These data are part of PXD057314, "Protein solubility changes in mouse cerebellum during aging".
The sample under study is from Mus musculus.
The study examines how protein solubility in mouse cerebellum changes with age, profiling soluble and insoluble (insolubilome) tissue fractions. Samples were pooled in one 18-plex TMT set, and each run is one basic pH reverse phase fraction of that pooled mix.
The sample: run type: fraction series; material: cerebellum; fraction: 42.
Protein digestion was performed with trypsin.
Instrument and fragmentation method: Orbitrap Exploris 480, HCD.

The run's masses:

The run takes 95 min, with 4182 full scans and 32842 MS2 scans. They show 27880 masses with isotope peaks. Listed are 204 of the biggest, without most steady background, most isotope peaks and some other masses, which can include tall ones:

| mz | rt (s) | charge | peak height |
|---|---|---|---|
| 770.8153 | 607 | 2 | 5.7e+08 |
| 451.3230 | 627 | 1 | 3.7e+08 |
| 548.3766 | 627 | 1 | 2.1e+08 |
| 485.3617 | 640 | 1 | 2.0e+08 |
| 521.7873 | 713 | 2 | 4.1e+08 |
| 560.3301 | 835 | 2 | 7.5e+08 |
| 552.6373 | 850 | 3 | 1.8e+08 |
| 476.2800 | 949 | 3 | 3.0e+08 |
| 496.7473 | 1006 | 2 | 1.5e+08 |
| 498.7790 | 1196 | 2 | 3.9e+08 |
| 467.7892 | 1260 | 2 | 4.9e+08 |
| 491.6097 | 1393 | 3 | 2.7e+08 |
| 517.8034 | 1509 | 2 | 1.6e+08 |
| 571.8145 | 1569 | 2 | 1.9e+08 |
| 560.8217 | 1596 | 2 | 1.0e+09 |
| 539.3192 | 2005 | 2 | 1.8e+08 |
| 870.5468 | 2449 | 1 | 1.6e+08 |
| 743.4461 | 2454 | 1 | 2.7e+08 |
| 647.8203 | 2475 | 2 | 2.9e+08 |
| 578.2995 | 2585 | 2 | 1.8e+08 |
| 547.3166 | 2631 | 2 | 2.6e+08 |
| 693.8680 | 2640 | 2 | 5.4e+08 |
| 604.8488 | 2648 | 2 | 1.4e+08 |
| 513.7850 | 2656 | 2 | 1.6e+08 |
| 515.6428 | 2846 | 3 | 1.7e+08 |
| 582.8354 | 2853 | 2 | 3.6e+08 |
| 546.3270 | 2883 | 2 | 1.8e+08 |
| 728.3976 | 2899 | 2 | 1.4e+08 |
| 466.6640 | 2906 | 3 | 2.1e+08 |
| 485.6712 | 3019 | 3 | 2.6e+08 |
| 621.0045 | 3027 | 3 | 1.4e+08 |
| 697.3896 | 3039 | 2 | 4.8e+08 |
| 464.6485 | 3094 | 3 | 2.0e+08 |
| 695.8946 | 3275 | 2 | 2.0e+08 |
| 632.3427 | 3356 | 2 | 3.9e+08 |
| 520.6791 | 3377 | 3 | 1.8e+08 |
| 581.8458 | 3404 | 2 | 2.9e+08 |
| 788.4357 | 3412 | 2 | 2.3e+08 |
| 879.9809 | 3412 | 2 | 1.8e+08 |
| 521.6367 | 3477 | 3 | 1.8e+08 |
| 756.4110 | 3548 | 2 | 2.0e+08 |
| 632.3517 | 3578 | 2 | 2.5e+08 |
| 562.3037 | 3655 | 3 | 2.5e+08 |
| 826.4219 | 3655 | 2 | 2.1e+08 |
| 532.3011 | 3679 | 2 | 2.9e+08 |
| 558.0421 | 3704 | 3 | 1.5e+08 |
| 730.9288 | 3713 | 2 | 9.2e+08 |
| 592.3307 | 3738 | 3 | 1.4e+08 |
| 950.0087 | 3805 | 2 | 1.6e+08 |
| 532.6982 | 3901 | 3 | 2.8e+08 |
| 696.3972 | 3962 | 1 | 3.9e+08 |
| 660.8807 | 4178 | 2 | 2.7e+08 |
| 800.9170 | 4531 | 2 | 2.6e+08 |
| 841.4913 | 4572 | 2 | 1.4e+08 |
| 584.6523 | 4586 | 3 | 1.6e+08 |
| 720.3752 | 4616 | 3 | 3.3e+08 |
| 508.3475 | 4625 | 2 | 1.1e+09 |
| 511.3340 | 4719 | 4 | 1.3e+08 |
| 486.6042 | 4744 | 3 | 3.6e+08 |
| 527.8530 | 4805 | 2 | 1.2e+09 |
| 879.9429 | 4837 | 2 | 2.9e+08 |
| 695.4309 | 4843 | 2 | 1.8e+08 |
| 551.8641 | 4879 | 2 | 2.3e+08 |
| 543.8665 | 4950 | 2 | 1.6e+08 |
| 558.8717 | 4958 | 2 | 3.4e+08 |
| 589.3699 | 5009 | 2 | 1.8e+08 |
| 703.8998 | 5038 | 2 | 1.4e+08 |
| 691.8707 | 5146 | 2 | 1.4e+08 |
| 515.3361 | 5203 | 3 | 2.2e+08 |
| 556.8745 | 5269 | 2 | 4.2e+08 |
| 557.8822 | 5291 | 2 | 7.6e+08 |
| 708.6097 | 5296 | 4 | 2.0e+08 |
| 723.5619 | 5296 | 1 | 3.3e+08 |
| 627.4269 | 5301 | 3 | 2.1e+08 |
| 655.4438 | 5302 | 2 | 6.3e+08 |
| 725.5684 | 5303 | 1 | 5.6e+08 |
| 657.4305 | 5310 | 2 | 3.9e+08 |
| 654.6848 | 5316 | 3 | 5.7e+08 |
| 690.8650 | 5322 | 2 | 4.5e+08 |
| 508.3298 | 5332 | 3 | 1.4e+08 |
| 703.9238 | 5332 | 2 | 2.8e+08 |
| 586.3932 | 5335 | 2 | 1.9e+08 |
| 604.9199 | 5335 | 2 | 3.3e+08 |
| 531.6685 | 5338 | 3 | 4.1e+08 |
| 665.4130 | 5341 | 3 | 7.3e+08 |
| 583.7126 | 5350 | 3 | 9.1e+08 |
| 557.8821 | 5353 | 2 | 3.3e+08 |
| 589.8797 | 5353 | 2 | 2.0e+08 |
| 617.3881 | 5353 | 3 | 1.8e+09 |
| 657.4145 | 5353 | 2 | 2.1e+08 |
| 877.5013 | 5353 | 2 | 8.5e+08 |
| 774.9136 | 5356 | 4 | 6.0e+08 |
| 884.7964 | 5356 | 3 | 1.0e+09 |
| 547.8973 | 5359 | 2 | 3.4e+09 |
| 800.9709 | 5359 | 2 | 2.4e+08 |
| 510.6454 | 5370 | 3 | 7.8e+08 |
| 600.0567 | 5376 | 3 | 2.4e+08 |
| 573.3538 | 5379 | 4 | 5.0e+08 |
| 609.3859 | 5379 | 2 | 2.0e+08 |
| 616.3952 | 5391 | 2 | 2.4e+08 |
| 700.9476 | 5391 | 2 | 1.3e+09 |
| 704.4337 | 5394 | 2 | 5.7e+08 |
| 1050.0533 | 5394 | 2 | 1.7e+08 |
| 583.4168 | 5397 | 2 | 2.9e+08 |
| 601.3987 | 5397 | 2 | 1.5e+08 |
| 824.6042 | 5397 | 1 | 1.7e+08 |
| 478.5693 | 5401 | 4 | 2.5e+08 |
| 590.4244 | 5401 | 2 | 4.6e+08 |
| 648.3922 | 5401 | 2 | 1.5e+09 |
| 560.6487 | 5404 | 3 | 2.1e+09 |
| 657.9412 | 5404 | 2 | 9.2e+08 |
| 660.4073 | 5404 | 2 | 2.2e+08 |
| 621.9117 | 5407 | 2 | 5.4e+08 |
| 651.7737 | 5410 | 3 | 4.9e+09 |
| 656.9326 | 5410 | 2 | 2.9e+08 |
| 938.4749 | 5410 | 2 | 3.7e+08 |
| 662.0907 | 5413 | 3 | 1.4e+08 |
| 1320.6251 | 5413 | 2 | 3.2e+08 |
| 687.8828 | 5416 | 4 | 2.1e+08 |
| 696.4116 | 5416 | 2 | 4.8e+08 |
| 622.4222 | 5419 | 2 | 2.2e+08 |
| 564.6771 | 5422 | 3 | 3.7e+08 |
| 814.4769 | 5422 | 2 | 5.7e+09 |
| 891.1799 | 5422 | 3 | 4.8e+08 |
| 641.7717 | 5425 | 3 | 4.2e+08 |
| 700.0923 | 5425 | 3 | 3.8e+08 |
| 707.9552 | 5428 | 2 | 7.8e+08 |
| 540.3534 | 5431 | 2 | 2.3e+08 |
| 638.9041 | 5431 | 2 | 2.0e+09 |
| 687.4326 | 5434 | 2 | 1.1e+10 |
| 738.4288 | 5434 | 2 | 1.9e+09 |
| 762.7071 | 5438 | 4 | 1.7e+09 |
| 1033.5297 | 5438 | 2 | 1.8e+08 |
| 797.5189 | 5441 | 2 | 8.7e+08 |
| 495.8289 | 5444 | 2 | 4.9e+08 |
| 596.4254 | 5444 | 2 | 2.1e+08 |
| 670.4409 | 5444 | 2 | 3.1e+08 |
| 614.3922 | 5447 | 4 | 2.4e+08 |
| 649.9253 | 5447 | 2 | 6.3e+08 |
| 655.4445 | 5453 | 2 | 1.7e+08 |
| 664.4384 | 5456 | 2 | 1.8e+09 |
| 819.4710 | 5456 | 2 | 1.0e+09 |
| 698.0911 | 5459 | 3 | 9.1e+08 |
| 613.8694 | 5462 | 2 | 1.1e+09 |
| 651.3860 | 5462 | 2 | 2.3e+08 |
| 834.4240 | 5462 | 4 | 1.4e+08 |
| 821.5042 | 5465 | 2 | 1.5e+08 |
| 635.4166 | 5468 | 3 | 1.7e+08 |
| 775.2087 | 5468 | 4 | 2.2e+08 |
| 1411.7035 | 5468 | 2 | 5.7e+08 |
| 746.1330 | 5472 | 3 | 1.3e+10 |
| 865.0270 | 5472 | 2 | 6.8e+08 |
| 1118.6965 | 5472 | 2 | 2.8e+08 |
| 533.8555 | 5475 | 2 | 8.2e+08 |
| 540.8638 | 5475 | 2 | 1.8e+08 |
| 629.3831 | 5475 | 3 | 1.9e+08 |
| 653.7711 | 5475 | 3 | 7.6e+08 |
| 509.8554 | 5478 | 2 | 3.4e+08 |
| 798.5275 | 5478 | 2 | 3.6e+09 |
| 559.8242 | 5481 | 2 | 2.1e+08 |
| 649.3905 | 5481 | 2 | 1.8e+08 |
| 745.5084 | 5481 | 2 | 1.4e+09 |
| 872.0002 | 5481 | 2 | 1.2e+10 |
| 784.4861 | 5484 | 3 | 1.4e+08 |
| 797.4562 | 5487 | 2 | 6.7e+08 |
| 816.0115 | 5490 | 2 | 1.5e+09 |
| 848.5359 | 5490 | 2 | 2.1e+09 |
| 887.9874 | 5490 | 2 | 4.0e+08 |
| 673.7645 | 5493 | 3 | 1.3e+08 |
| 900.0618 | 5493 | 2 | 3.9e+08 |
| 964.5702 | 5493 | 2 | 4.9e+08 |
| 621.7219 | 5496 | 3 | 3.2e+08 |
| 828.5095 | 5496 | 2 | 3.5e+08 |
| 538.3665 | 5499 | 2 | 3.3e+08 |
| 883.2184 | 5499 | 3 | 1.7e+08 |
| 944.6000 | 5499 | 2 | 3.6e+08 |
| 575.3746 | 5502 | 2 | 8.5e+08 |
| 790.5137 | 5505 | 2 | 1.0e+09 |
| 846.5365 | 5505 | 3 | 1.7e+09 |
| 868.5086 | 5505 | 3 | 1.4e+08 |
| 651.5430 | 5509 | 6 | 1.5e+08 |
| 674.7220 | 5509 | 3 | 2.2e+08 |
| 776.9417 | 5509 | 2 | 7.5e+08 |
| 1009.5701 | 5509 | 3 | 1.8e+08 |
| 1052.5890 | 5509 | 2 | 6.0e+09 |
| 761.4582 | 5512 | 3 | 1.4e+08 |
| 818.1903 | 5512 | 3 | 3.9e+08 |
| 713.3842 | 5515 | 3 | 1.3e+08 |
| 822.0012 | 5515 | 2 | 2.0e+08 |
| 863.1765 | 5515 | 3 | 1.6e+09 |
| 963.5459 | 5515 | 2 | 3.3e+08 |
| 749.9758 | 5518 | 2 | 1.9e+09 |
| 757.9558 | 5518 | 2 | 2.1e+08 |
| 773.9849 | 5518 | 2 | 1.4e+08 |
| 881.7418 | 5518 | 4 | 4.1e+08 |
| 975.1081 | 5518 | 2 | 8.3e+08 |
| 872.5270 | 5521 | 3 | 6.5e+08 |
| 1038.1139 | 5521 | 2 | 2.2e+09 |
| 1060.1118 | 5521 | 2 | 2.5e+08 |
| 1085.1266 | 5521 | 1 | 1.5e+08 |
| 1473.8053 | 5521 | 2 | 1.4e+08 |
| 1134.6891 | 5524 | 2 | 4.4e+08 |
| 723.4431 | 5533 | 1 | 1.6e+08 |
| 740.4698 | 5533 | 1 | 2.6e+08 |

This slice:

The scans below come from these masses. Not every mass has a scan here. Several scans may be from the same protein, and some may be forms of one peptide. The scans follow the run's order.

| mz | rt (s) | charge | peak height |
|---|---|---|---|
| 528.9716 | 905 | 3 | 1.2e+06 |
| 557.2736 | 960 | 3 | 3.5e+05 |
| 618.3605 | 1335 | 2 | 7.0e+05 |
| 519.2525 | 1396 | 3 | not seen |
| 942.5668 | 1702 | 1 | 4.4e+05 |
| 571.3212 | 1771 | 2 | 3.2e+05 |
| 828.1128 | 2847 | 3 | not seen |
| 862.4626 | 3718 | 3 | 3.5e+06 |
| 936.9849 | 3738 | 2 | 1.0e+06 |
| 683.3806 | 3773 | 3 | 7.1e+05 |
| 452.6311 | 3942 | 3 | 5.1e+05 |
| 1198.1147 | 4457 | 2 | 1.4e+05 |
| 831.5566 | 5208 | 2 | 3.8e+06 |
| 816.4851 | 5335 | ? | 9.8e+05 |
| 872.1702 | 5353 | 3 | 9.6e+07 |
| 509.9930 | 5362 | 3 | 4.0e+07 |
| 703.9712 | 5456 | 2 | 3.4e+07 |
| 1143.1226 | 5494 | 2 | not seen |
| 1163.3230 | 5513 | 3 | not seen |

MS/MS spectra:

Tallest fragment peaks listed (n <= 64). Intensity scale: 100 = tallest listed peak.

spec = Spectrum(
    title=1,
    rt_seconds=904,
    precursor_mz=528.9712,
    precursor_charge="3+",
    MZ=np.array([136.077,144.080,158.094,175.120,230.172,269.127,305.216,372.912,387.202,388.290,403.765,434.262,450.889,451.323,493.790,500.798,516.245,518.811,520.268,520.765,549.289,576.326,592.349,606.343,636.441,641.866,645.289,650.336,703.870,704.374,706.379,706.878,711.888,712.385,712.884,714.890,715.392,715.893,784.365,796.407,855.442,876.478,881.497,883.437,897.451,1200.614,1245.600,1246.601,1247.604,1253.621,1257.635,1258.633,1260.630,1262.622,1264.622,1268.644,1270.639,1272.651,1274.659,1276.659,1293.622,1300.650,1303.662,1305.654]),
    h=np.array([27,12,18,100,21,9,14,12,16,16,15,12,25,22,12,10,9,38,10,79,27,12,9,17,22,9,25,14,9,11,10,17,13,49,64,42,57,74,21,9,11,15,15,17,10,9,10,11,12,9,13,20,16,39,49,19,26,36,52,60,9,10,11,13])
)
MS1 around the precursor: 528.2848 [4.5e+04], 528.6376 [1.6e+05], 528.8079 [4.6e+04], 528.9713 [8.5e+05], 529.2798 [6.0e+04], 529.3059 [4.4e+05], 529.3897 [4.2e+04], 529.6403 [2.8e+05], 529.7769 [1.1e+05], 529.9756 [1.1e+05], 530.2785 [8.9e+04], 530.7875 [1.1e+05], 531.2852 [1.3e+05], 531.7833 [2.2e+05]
Candidates:
  (+304.21)-EDTEK(+304.21)AQR	confident
From: Huntingtin-interacting protein 1 (Hip1, Q8VD75)
Matched peaks:
- y1-17, 158.094
- y1, 175.120
- cleaved tag, 305.216
- y4^2+, 403.765
- b1, 434.262
- y6^2+, 518.811
- b2, 549.289
- y7^2+, 576.326
- b5^2+, 606.343
- b6^2+, 641.866
- b3, 650.336

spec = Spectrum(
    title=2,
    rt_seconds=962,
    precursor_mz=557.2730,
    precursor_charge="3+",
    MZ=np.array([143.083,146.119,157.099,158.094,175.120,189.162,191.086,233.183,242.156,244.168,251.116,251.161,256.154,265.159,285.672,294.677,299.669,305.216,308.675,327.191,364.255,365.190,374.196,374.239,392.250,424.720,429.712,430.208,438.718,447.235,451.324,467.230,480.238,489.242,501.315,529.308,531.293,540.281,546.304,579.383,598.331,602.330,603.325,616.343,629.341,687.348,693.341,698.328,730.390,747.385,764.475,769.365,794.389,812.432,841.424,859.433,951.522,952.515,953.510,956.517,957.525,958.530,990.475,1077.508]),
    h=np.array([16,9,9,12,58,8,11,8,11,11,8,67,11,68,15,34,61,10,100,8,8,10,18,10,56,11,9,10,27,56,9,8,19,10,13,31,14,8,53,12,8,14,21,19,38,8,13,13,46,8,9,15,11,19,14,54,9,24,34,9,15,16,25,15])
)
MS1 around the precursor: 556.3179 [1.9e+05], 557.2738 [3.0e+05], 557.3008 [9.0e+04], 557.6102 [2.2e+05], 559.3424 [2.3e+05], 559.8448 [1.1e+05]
Candidates:
  (+304.21)-SHSMETM(+15.99)VGSQR	confident
From: Rap1 GTPase-activating protein 2 (Rap1gap2, Q5SVL6)
Matched peaks:
- int. VG, 157.099
- y1-17, 158.094
- y1, 175.120
- b2-18^2+, 256.154
- b2^2+, 265.159
- b3-18^2+, 299.669
- cleaved tag, 305.216
- b3^2+, 308.675
- a1, 364.255
- b4-18^2+, 365.190
- b4^2+, 374.196
- b1, 392.250
- b5-18^2+, 429.712
- y4-17, 430.208
- b5^2+, 438.718
- y4, 447.235
- b6-18^2+, 480.238
- b6^2+, 489.242
- a2, 501.315
- b2, 529.308
- y5, 546.304
- b3-18, 598.331
- b3, 616.343
- y6-64, 629.341
- y6, 693.341
- y7-64, 730.390
- b4, 747.385
- y7, 794.389
- y8-64, 859.433
- y9-64, 990.475
- y10-64, 1077.508

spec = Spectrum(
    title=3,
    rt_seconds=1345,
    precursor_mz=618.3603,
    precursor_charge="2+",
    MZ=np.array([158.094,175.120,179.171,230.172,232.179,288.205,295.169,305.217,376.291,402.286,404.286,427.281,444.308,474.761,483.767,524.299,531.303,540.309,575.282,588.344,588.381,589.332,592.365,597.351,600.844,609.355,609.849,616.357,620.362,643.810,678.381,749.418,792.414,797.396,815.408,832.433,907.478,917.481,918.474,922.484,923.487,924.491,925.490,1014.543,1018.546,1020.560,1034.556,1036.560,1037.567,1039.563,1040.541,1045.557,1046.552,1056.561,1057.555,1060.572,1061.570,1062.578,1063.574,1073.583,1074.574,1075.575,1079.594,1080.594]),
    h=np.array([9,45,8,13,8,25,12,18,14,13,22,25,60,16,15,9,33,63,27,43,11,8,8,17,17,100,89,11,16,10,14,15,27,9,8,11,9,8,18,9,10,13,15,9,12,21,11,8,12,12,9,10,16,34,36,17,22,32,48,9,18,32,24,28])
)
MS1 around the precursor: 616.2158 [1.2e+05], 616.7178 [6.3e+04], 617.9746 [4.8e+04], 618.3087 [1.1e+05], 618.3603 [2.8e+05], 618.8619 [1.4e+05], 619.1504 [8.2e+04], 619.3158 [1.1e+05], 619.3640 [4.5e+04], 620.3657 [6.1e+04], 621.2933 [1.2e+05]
Candidates:
  (+304.21)-VSEGDRLR	confident
From: Myosin-10 (Myh10, Q61879)
Matched peaks:
- y1-17, 158.094
- y1, 175.120
- y2, 288.205
- cleaved tag, 305.217
- a1, 376.291
- b1, 404.286
- y3-17, 427.281
- y3, 444.308
- b6^2+, 474.761
- b7^2+, 531.303
- a3, 592.365
- prec-18^2+, 609.355
- prec-17^2+, 609.849
- y5, 616.357
- b3, 620.362
- b5, 792.414
- y7-17, 815.408
- y7, 832.433

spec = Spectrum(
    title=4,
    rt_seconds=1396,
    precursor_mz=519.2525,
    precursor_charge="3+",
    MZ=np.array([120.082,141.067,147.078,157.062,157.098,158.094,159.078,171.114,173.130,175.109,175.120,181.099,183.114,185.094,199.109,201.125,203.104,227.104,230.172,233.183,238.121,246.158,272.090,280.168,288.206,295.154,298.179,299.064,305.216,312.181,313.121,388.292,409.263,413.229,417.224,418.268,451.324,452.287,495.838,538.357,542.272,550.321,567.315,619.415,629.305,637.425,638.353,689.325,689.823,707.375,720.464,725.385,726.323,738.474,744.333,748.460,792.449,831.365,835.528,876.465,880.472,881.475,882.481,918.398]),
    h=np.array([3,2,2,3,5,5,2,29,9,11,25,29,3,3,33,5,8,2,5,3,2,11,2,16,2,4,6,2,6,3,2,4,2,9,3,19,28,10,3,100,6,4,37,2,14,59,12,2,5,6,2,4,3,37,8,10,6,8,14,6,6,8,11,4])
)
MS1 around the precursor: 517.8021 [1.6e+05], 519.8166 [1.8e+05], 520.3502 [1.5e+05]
Candidates:
  (+304.21)-FDASSDSETHR	confident
From: Centrosomal protein of 97 kDa (Cep97, Q9CZ62)
Matched peaks:
- F immonium, 120.082
- y1-17, 158.094
- y1, 175.120
- y2-17, 295.154
- cleaved tag, 305.216
- y2, 312.181
- y3, 413.229
- b1, 452.287
- y4, 542.272
- b2, 567.315
- y5, 629.305
- b3, 638.353
- b4-18, 707.375
- b4, 725.385
- y6-18, 726.323
- y6, 744.333
- y7, 831.365
- y8, 918.398

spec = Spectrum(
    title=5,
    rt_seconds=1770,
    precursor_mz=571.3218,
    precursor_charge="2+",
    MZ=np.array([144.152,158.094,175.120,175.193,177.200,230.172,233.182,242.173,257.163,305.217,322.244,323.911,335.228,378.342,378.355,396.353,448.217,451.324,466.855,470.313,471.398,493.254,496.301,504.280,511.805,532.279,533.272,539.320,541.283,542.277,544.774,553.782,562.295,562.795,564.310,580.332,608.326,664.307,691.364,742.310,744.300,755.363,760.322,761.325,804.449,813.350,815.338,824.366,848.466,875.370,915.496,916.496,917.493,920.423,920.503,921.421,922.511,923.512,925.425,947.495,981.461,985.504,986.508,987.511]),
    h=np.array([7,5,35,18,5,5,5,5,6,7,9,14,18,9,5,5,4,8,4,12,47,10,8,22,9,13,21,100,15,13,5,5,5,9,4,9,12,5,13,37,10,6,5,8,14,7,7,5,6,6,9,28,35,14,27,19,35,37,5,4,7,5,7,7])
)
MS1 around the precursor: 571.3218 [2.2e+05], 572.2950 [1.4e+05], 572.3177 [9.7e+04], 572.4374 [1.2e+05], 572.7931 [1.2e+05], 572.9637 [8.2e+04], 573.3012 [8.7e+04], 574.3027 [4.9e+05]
Candidates:
  (+304.21)-SSEM(+15.99)LVR	fairly confident
From: Kinesin light chain (Klc2, Q91YS4)
Matched peaks:
- y1-17, 158.094
- y1, 175.120
- y2-17, 257.163
- cleaved tag, 305.217
- prec-17^2+, 562.795
- a3, 580.332
- b3, 608.326
- b4, 755.363

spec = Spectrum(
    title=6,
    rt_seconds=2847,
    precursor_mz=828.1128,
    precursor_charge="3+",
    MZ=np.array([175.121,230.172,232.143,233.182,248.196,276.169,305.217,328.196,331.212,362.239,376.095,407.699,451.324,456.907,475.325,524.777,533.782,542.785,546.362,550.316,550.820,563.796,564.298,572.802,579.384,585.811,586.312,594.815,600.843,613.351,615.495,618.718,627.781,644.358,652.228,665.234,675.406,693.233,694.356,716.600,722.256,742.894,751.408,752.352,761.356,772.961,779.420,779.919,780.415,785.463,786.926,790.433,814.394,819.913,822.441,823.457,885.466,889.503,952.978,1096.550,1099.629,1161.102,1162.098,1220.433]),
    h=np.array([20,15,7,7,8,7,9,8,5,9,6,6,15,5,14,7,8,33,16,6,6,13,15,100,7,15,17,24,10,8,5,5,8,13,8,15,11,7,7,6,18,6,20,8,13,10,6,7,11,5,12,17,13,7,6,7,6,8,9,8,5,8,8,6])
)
Candidates:
  (+304.21)-RPEAVQNTSVDASEDQK(+304.21)	confident
From: cGMP-dependent 3',5'-cyclic phosphodiesterase (Pde2a, Q922S4)
Matched peaks:
- cleaved tag, 305.217
- y1, 451.324
- b7^2+, 550.316
- b7^2+ 13C, 550.820
- y2, 579.384
- b8^2+, 600.843
- b9^2+, 644.358
- b11-17^2+, 742.894
- b11^2+, 751.408
- b12^2+, 786.926
- prec-17^3+, 822.441
- y4, 823.457
- y7, 1096.550
- b7, 1099.629

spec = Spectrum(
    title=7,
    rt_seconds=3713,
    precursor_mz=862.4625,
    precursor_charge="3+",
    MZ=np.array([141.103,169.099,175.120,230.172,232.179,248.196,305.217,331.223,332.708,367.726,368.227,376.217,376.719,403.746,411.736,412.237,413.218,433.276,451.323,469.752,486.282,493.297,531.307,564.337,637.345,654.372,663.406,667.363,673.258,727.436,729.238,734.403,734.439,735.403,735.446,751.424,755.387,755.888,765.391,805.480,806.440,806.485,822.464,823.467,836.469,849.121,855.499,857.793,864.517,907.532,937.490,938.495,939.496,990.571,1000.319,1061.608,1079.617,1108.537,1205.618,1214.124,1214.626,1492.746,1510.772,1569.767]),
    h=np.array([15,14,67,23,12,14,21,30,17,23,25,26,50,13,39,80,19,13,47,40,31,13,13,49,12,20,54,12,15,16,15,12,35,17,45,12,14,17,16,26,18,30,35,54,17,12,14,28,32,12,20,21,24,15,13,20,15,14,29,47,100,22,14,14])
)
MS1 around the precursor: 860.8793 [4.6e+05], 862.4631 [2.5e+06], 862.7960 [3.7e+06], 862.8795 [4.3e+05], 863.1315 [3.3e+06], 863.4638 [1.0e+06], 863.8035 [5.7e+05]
Candidates:
  (+304.21)-STAVAATTAPTSVADDAPPPERR	confident
From: CXXC-type zinc finger protein 5 (Cxxc5, Q91WA4)
Matched peaks:
- y1, 175.120
- cleaved tag, 305.217
- y2, 331.223
- y6^2+, 376.217
- y7^2+, 411.736
- b2, 493.297
- b3, 564.337
- y5-17, 637.345
- y5, 654.372
- b4, 663.406
- y6-17, 734.403
- b5, 734.439
- y6, 751.424
- b6, 805.480
- y7, 822.464
- y8, 937.490
- y8 13C, 938.495
- y8 13C2, 939.496

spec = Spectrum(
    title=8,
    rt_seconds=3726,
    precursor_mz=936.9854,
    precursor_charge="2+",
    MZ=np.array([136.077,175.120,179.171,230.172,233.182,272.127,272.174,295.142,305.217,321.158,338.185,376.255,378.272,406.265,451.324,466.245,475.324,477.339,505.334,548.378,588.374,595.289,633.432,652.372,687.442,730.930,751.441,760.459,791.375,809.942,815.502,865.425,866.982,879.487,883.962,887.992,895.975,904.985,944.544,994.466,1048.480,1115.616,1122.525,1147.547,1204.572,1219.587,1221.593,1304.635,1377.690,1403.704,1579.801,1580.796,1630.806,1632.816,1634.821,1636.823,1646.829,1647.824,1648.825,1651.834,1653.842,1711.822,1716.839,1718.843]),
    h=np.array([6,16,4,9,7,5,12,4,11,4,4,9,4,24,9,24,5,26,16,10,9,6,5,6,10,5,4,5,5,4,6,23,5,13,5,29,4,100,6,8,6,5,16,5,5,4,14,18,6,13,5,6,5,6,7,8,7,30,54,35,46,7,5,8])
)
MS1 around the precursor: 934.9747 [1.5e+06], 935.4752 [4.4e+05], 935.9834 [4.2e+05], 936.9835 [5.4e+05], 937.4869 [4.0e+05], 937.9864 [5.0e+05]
Candidates:
  (+304.21)-TVM(+15.99)VQEGNVEGAYR	confident
From: Small ribosomal subunit protein bS21m (Mrps21, P58059)
Matched peaks:
- Y immonium, 136.077
- y1, 175.120
- cleaved tag, 305.217
- y2-17, 321.158
- y2, 338.185
- a1, 378.272
- b1, 406.265
- y4, 466.245
- a2, 477.339
- b2, 505.334
- b3-64, 588.374
- y5, 595.289
- b3, 652.372
- b4-64, 687.442
- b4, 751.441
- y7-17, 791.375
- b5-64, 815.502
- y8, 865.425
- prec-64^2+, 904.985
- b6-64, 944.544
- y9, 994.466
- b8-64, 1115.616
- y10, 1122.525
- y11-17, 1204.572
- y11, 1221.593
- y12-64, 1304.635
- y13-64, 1403.704

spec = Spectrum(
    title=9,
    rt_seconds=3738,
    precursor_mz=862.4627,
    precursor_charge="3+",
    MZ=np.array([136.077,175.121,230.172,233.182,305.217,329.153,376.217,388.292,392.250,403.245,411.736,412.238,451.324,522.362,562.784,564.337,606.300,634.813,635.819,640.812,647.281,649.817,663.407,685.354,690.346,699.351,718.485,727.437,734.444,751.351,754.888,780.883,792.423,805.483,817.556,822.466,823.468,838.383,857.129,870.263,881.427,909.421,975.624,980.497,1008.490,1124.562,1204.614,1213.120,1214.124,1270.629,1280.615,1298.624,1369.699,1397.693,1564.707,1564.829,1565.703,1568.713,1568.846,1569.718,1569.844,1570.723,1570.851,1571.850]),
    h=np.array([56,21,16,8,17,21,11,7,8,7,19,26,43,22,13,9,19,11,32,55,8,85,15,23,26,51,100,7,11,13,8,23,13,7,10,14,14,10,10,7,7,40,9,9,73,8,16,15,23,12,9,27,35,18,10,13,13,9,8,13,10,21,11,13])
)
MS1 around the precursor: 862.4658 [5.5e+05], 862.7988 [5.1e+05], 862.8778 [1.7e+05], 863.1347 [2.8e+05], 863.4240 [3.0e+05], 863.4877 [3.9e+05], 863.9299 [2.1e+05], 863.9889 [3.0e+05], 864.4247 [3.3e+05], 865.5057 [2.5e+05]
The same precursor as scan 7 and at about the same time. The peaks in common include scan 7's b3, b4, b5, b6, y1, y6^2+, y7 and y7^2+.
Candidates:
  (+304.21)-STAVAATTAPTSVADDAPPPERR	fairly confident
From: CXXC-type zinc finger protein 5 (Cxxc5, Q91WA4)
Matched peaks:
- y1, 175.121
- cleaved tag, 305.217
- y6^2+, 376.217
- b1, 392.250
- y7^2+, 411.736
- b3, 564.337
- b4, 663.407
- b5, 734.444
- b6, 805.483
- y7, 822.466
- y7 13C, 823.468
- y11-18, 1204.614

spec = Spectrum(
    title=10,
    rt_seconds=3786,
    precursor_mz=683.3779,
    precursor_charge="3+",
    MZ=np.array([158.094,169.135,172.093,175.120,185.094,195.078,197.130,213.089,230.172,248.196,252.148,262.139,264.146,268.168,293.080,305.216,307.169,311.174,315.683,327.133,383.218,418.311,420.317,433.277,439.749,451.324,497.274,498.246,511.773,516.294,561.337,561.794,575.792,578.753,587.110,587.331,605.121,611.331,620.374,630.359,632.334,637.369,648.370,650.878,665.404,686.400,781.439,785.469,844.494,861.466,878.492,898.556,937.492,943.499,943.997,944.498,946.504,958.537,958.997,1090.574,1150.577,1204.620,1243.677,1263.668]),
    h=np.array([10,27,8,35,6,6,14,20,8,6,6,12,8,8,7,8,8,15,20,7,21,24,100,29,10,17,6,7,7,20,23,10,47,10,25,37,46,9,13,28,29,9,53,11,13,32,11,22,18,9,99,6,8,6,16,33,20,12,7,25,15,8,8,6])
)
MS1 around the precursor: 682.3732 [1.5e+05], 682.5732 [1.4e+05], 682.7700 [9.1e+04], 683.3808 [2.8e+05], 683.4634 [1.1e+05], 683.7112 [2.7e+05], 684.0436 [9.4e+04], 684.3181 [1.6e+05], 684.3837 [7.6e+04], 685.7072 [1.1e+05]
Candidates:
  (+304.21)-QQSPVNPDPVALDAHR	fairly confident
From: Protein CBFA2T1 (Runx1t1, Q61909)
Matched peaks:
- y1-17, 158.094
- y1, 175.120
- int. PVA, 268.168
- cleaved tag, 305.216
- int. PVN, 311.174
- int. NPD, 327.133
- y3, 383.218
- b1, 433.277
- y8^2+, 439.749
- y4, 498.246
- b2, 561.337
- y5, 611.331
- a3, 620.374
- b3-18, 630.359
- b3, 648.370
- y7, 781.439
- b5, 844.494
- y8-17, 861.466
- y8, 878.492
- b15^2+, 937.492
- b6, 958.537
- y10, 1090.574
- y11, 1204.620

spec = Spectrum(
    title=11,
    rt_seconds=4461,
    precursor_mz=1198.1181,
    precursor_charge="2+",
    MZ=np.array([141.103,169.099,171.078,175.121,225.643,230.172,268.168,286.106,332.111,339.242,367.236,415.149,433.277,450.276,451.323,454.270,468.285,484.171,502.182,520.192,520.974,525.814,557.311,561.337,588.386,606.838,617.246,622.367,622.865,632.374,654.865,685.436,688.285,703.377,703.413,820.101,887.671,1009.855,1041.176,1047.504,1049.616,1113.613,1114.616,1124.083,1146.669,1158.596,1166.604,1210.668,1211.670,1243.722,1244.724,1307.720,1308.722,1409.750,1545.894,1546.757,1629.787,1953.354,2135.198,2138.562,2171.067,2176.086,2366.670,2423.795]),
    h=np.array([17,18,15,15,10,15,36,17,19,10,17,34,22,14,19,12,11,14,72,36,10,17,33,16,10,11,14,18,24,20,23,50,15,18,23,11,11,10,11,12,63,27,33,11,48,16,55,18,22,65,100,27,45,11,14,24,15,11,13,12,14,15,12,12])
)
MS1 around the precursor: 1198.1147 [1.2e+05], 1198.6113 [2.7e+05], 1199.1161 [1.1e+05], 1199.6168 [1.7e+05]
Candidates:
  (+42.01)-SSDTSPAVVTTPPPPSM(+15.99)PHK(+304.21)	confident
From: Gamma-adducin (Add3, Q9QYB5)
Matched peaks:
- int. PAV, 268.168
- b3, 332.111
- int. PAVV, 367.236
- b4-18, 415.149
- y1, 451.323
- int. PAVVT, 468.285
- b5-18, 502.182
- b5, 520.192
- y2, 588.386
- b6, 617.246
- y3, 685.436
- b7, 688.285
- y7-64, 1049.616
- y7, 1113.613
- y7 13C, 1114.616
- y8-64, 1146.669
- y8, 1210.668
- y8 13C, 1211.670
- y9-64, 1243.722
- y9, 1307.720

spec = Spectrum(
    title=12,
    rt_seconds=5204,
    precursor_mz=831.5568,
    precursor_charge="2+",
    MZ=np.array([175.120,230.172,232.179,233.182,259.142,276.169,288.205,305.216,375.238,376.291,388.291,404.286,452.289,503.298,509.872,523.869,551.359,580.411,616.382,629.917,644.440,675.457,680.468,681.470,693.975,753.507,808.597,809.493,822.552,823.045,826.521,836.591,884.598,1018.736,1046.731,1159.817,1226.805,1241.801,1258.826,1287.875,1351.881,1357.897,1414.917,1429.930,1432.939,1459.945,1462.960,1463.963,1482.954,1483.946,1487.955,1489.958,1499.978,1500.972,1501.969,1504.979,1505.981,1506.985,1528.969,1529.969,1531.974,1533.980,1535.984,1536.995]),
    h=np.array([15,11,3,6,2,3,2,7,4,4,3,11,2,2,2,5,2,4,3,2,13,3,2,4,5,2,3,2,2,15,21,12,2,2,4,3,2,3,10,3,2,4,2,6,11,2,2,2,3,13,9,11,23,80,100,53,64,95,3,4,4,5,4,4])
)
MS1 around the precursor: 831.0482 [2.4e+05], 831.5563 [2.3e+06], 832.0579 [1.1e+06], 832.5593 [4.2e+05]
Candidates:
  (+304.21)-VK(+304.21)PLLQVTR	confident
From: Myosin-10 (Myh10, Q61879) (or a close relative)
Matched peaks:
- y1, 175.120
- y2-17, 259.142
- y2, 276.169
- cleaved tag, 305.216
- y3, 375.238
- a1, 376.291
- b1, 404.286
- int. PLLQ, 452.289
- y4, 503.298
- b4^2+, 523.869
- int. PLLQV, 551.359
- b5^2+, 580.411
- y5, 616.382
- y8^2+, 629.917
- b6^2+, 644.440
- b7^2+, 693.975
- a2, 808.597
- y7-17, 809.493
- prec-18^2+, 822.552
- prec-17^2+, 823.045
- y7, 826.521
- b2, 836.591
- a4, 1018.736
- b4, 1046.731
- b5, 1159.817
- y8-17, 1241.801
- y8, 1258.826
- b6, 1287.875

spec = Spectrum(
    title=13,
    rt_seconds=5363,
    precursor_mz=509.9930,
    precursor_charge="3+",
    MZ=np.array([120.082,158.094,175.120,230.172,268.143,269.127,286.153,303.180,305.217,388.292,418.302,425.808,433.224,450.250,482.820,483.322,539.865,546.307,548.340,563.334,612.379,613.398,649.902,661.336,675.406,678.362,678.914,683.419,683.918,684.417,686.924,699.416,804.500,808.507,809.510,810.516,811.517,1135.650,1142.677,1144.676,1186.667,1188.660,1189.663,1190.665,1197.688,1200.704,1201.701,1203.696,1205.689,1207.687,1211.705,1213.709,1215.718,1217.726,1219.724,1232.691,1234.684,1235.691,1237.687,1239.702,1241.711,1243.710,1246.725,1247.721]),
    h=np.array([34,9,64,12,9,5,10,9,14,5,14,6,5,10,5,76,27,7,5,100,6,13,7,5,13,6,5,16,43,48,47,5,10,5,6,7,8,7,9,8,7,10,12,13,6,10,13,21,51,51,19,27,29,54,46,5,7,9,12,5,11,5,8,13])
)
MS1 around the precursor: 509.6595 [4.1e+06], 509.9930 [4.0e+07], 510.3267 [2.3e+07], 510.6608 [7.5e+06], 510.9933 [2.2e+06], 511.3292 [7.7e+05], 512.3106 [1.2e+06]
Candidates:
  (+304.21)-LK(+304.21)DLFQR	confident
From: Huntingtin-interacting protein 1 (Hip1, Q8VD75)
Matched peaks:
- F immonium, 120.082
- y1-17, 158.094
- y1, 175.120
- y2-17, 286.153
- y2, 303.180
- cleaved tag, 305.217
- b1, 418.302
- b2^2+, 425.808
- y3-17, 433.224
- y3, 450.250
- b3^2+, 483.322
- b4^2+, 539.865
- y4-17, 546.307
- y4, 563.334
- b5^2+, 613.398
- y5-17, 661.336
- y5, 678.362

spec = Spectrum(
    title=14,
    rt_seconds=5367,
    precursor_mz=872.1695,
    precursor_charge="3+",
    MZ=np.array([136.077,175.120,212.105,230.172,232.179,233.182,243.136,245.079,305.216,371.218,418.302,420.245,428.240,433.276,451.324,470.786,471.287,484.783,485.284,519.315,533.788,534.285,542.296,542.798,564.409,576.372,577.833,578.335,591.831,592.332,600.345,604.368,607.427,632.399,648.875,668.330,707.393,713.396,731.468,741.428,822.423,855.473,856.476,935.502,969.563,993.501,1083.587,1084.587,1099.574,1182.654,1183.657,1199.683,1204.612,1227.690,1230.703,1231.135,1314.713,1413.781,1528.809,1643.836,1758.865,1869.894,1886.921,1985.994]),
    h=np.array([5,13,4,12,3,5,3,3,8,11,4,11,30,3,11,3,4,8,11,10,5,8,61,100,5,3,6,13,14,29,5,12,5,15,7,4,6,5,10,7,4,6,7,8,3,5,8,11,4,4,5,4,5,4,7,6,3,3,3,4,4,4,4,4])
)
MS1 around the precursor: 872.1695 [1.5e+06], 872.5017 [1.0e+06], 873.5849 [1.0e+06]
Candidates:
  (+304.21)-QEEELQAK(+304.21)DEELLK(+304.21)	tentative
From: Myosin-10 (Myh10, Q61879), if the peptide is right
Matched peaks:
- cleaved tag, 305.216
- b1, 433.276
- y1, 451.324
- y2, 564.409

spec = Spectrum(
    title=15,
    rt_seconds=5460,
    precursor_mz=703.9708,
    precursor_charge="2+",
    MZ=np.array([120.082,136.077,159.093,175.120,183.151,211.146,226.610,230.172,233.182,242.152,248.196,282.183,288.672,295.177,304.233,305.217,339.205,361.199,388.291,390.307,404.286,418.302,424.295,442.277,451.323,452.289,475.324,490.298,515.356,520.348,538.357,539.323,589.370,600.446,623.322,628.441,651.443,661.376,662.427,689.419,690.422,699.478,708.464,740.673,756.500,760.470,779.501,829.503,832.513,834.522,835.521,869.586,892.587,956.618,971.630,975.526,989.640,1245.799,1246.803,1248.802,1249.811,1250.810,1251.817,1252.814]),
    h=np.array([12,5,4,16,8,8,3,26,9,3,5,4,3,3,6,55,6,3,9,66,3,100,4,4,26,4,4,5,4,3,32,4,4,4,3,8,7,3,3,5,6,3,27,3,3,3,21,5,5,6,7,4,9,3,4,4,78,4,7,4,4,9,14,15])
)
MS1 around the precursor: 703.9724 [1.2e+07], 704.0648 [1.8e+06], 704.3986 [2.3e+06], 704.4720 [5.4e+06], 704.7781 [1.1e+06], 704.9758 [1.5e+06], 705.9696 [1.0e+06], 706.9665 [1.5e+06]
Candidates:
  (+304.21)-IPLAGLSK(+304.21)	confident
From: Rap1 GTPase-activating protein 2 (Rap1gap2, Q5SVL6)
Matched peaks:
- int. PL-28, 183.151
- int. PL, 211.146
- int. LAG, 242.152
- int. PLA, 282.183
- cleaved tag, 305.217
- int. PLAG, 339.205
- a1, 390.307
- b1, 418.302
- y1, 451.323
- int. PLAGL, 452.289
- b2, 515.356
- y2-18, 520.348
- y2, 538.357
- int. PLAGLS, 539.323
- a3, 600.446
- b3, 628.441
- y3, 651.443
- b4, 699.478
- y4, 708.464
- b5, 756.500
- y5, 779.501
- b6, 869.586
- y6, 892.587
- b7, 956.618
- y7-18, 971.630
- y7, 989.640

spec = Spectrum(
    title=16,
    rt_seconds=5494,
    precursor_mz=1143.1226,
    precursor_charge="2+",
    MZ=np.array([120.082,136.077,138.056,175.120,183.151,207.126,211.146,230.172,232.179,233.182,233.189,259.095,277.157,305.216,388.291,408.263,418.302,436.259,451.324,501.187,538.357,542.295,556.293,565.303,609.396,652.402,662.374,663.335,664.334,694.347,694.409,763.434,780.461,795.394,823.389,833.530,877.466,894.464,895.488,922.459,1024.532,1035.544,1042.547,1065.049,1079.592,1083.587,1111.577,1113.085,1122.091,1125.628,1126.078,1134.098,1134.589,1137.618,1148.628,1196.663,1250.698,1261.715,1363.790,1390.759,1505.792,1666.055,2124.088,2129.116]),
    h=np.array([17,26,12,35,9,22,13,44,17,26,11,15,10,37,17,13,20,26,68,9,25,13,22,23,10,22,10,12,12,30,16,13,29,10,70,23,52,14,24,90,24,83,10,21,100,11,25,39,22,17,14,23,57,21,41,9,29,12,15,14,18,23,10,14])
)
Candidates:
  (+304.21)-MEEEVLLLEDQNSK(+304.21)	confident
From: Myosin-10 (Myh10, Q61879)
Matched peaks:
- int. EE, 259.095
- cleaved tag, 305.216
- a1, 408.263
- b1, 436.259
- y1, 451.324
- y2, 538.357
- b2, 565.303
- y3, 652.402
- b3, 694.347
- y4-17, 763.434
- y4, 780.461
- a4, 795.394
- b4, 823.389
- a5, 894.464
- y5, 895.488
- b5, 922.459
- y6, 1024.532
- b6, 1035.544
- y7, 1137.618
- b7, 1148.628
- y8, 1250.698
- b8, 1261.715
- y9, 1363.790
- b9, 1390.759
- b10, 1505.792

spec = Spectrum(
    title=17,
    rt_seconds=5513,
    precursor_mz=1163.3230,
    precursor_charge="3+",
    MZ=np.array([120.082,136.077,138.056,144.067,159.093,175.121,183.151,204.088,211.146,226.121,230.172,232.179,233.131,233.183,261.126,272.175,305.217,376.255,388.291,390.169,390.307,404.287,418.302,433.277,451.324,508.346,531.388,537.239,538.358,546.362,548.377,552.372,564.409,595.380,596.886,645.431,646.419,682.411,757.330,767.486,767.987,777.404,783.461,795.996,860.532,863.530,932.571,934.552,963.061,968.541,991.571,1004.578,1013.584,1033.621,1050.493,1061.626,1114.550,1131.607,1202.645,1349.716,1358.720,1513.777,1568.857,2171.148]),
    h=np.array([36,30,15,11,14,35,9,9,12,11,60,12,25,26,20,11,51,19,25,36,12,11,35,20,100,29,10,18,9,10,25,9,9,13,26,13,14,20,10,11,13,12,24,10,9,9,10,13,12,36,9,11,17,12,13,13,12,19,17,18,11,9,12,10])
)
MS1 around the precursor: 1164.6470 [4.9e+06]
Candidates:
  (+304.21)-QIVK(+304.21)DVLEGYNGTIFAYGQTSSGK(+304.21)	confident
From: Kinesin heavy chain isoform 5C (Kif5c, P28738)
Matched peaks:
- F immonium, 120.082
- Y immonium, 136.077
- cleaved tag, 305.217
- b1, 433.277
- y1, 451.324
- y2, 508.346
- b2, 546.362
- y3, 595.380
- b5^2+, 596.886
- b3, 645.431
- b6^2+, 646.419
- y4, 682.411
- b8^2+, 767.486
- b8^2+ 13C, 767.987
- y5, 783.461
- b9^2+, 795.996
- b11^2+, 934.552
- b12^2+, 963.061
- y7, 968.541
- b13-18^2+, 1004.578
- b13^2+, 1013.584
- y8, 1131.607
- y9, 1202.645
- y10, 1349.716

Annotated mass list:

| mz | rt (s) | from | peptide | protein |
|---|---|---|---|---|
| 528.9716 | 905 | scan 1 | (+304.21)-EDTEK(+304.21)AQR | Hip1 |
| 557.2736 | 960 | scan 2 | (+304.21)-SHSMETM(+15.99)VGSQR | Rap1gap2 |
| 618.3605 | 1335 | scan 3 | (+304.21)-VSEGDRLR | Myh10 |
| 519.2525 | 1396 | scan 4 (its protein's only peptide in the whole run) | (+304.21)-FDASSDSETHR | Cep97 (rests on one peptide) |
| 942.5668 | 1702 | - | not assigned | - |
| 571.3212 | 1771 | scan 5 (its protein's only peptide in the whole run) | (+304.21)-SSEM(+15.99)LVR | Klc2 (rests on one peptide) |
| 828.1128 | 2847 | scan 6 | (+304.21)-RPEAVQNTSVDASEDQK(+304.21) | Pde2a |
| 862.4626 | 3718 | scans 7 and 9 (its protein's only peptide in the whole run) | (+304.21)-STAVAATTAPTSVADDAPPPERR | Cxxc5 (rests on one peptide) |
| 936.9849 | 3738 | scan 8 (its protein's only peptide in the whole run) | (+304.21)-TVM(+15.99)VQEGNVEGAYR | Mrps21 (rests on one peptide) |
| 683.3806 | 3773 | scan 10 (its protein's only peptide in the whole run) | (+304.21)-QQSPVNPDPVALDAHR | Runx1t1 (rests on one peptide) |
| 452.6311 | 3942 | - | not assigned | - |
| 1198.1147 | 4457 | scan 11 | (+42.01)-SSDTSPAVVTTPPPPSM(+15.99)PHK(+304.21) | Add3 |
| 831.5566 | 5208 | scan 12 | (+304.21)-VK(+304.21)PLLQVTR | Myh10 (or a close relative) |
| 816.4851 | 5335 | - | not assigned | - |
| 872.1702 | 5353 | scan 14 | (+304.21)-QEEELQAK(+304.21)DEELLK(+304.21) (uncertain) | Myh10, if the peptide is right |
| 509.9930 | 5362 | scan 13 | (+304.21)-LK(+304.21)DLFQR | Hip1 |
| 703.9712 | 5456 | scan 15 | (+304.21)-IPLAGLSK(+304.21) | Rap1gap2 |
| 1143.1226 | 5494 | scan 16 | (+304.21)-MEEEVLLLEDQNSK(+304.21) | Myh10 |
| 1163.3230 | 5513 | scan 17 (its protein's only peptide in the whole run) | (+304.21)-QIVK(+304.21)DVLEGYNGTIFAYGQTSSGK(+304.21) | Kif5c (rests on one peptide) |

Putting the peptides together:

- Scans 1 and 13: 2 peptides of Huntingtin-interacting protein 1 (Hip1, Q8VD75). These scans cover residues 269-275 and 445-452 of its 1029 residues.
- Scans 2 and 15: 2 peptides of Rap1 GTPase-activating protein 2 (Rap1gap2, Q5SVL6). These scans cover residues 190-197 and 486-497 of its 712 residues.
- Scans 3, 12 and 16: 3 peptides of Myosin-10 (Myh10, Q61879). These scans cover residues 841-849, 983-996 and 1268-1275 of its 1976 residues. 1 of the peptides could also come from a close relative. Scan 14 may belong here too.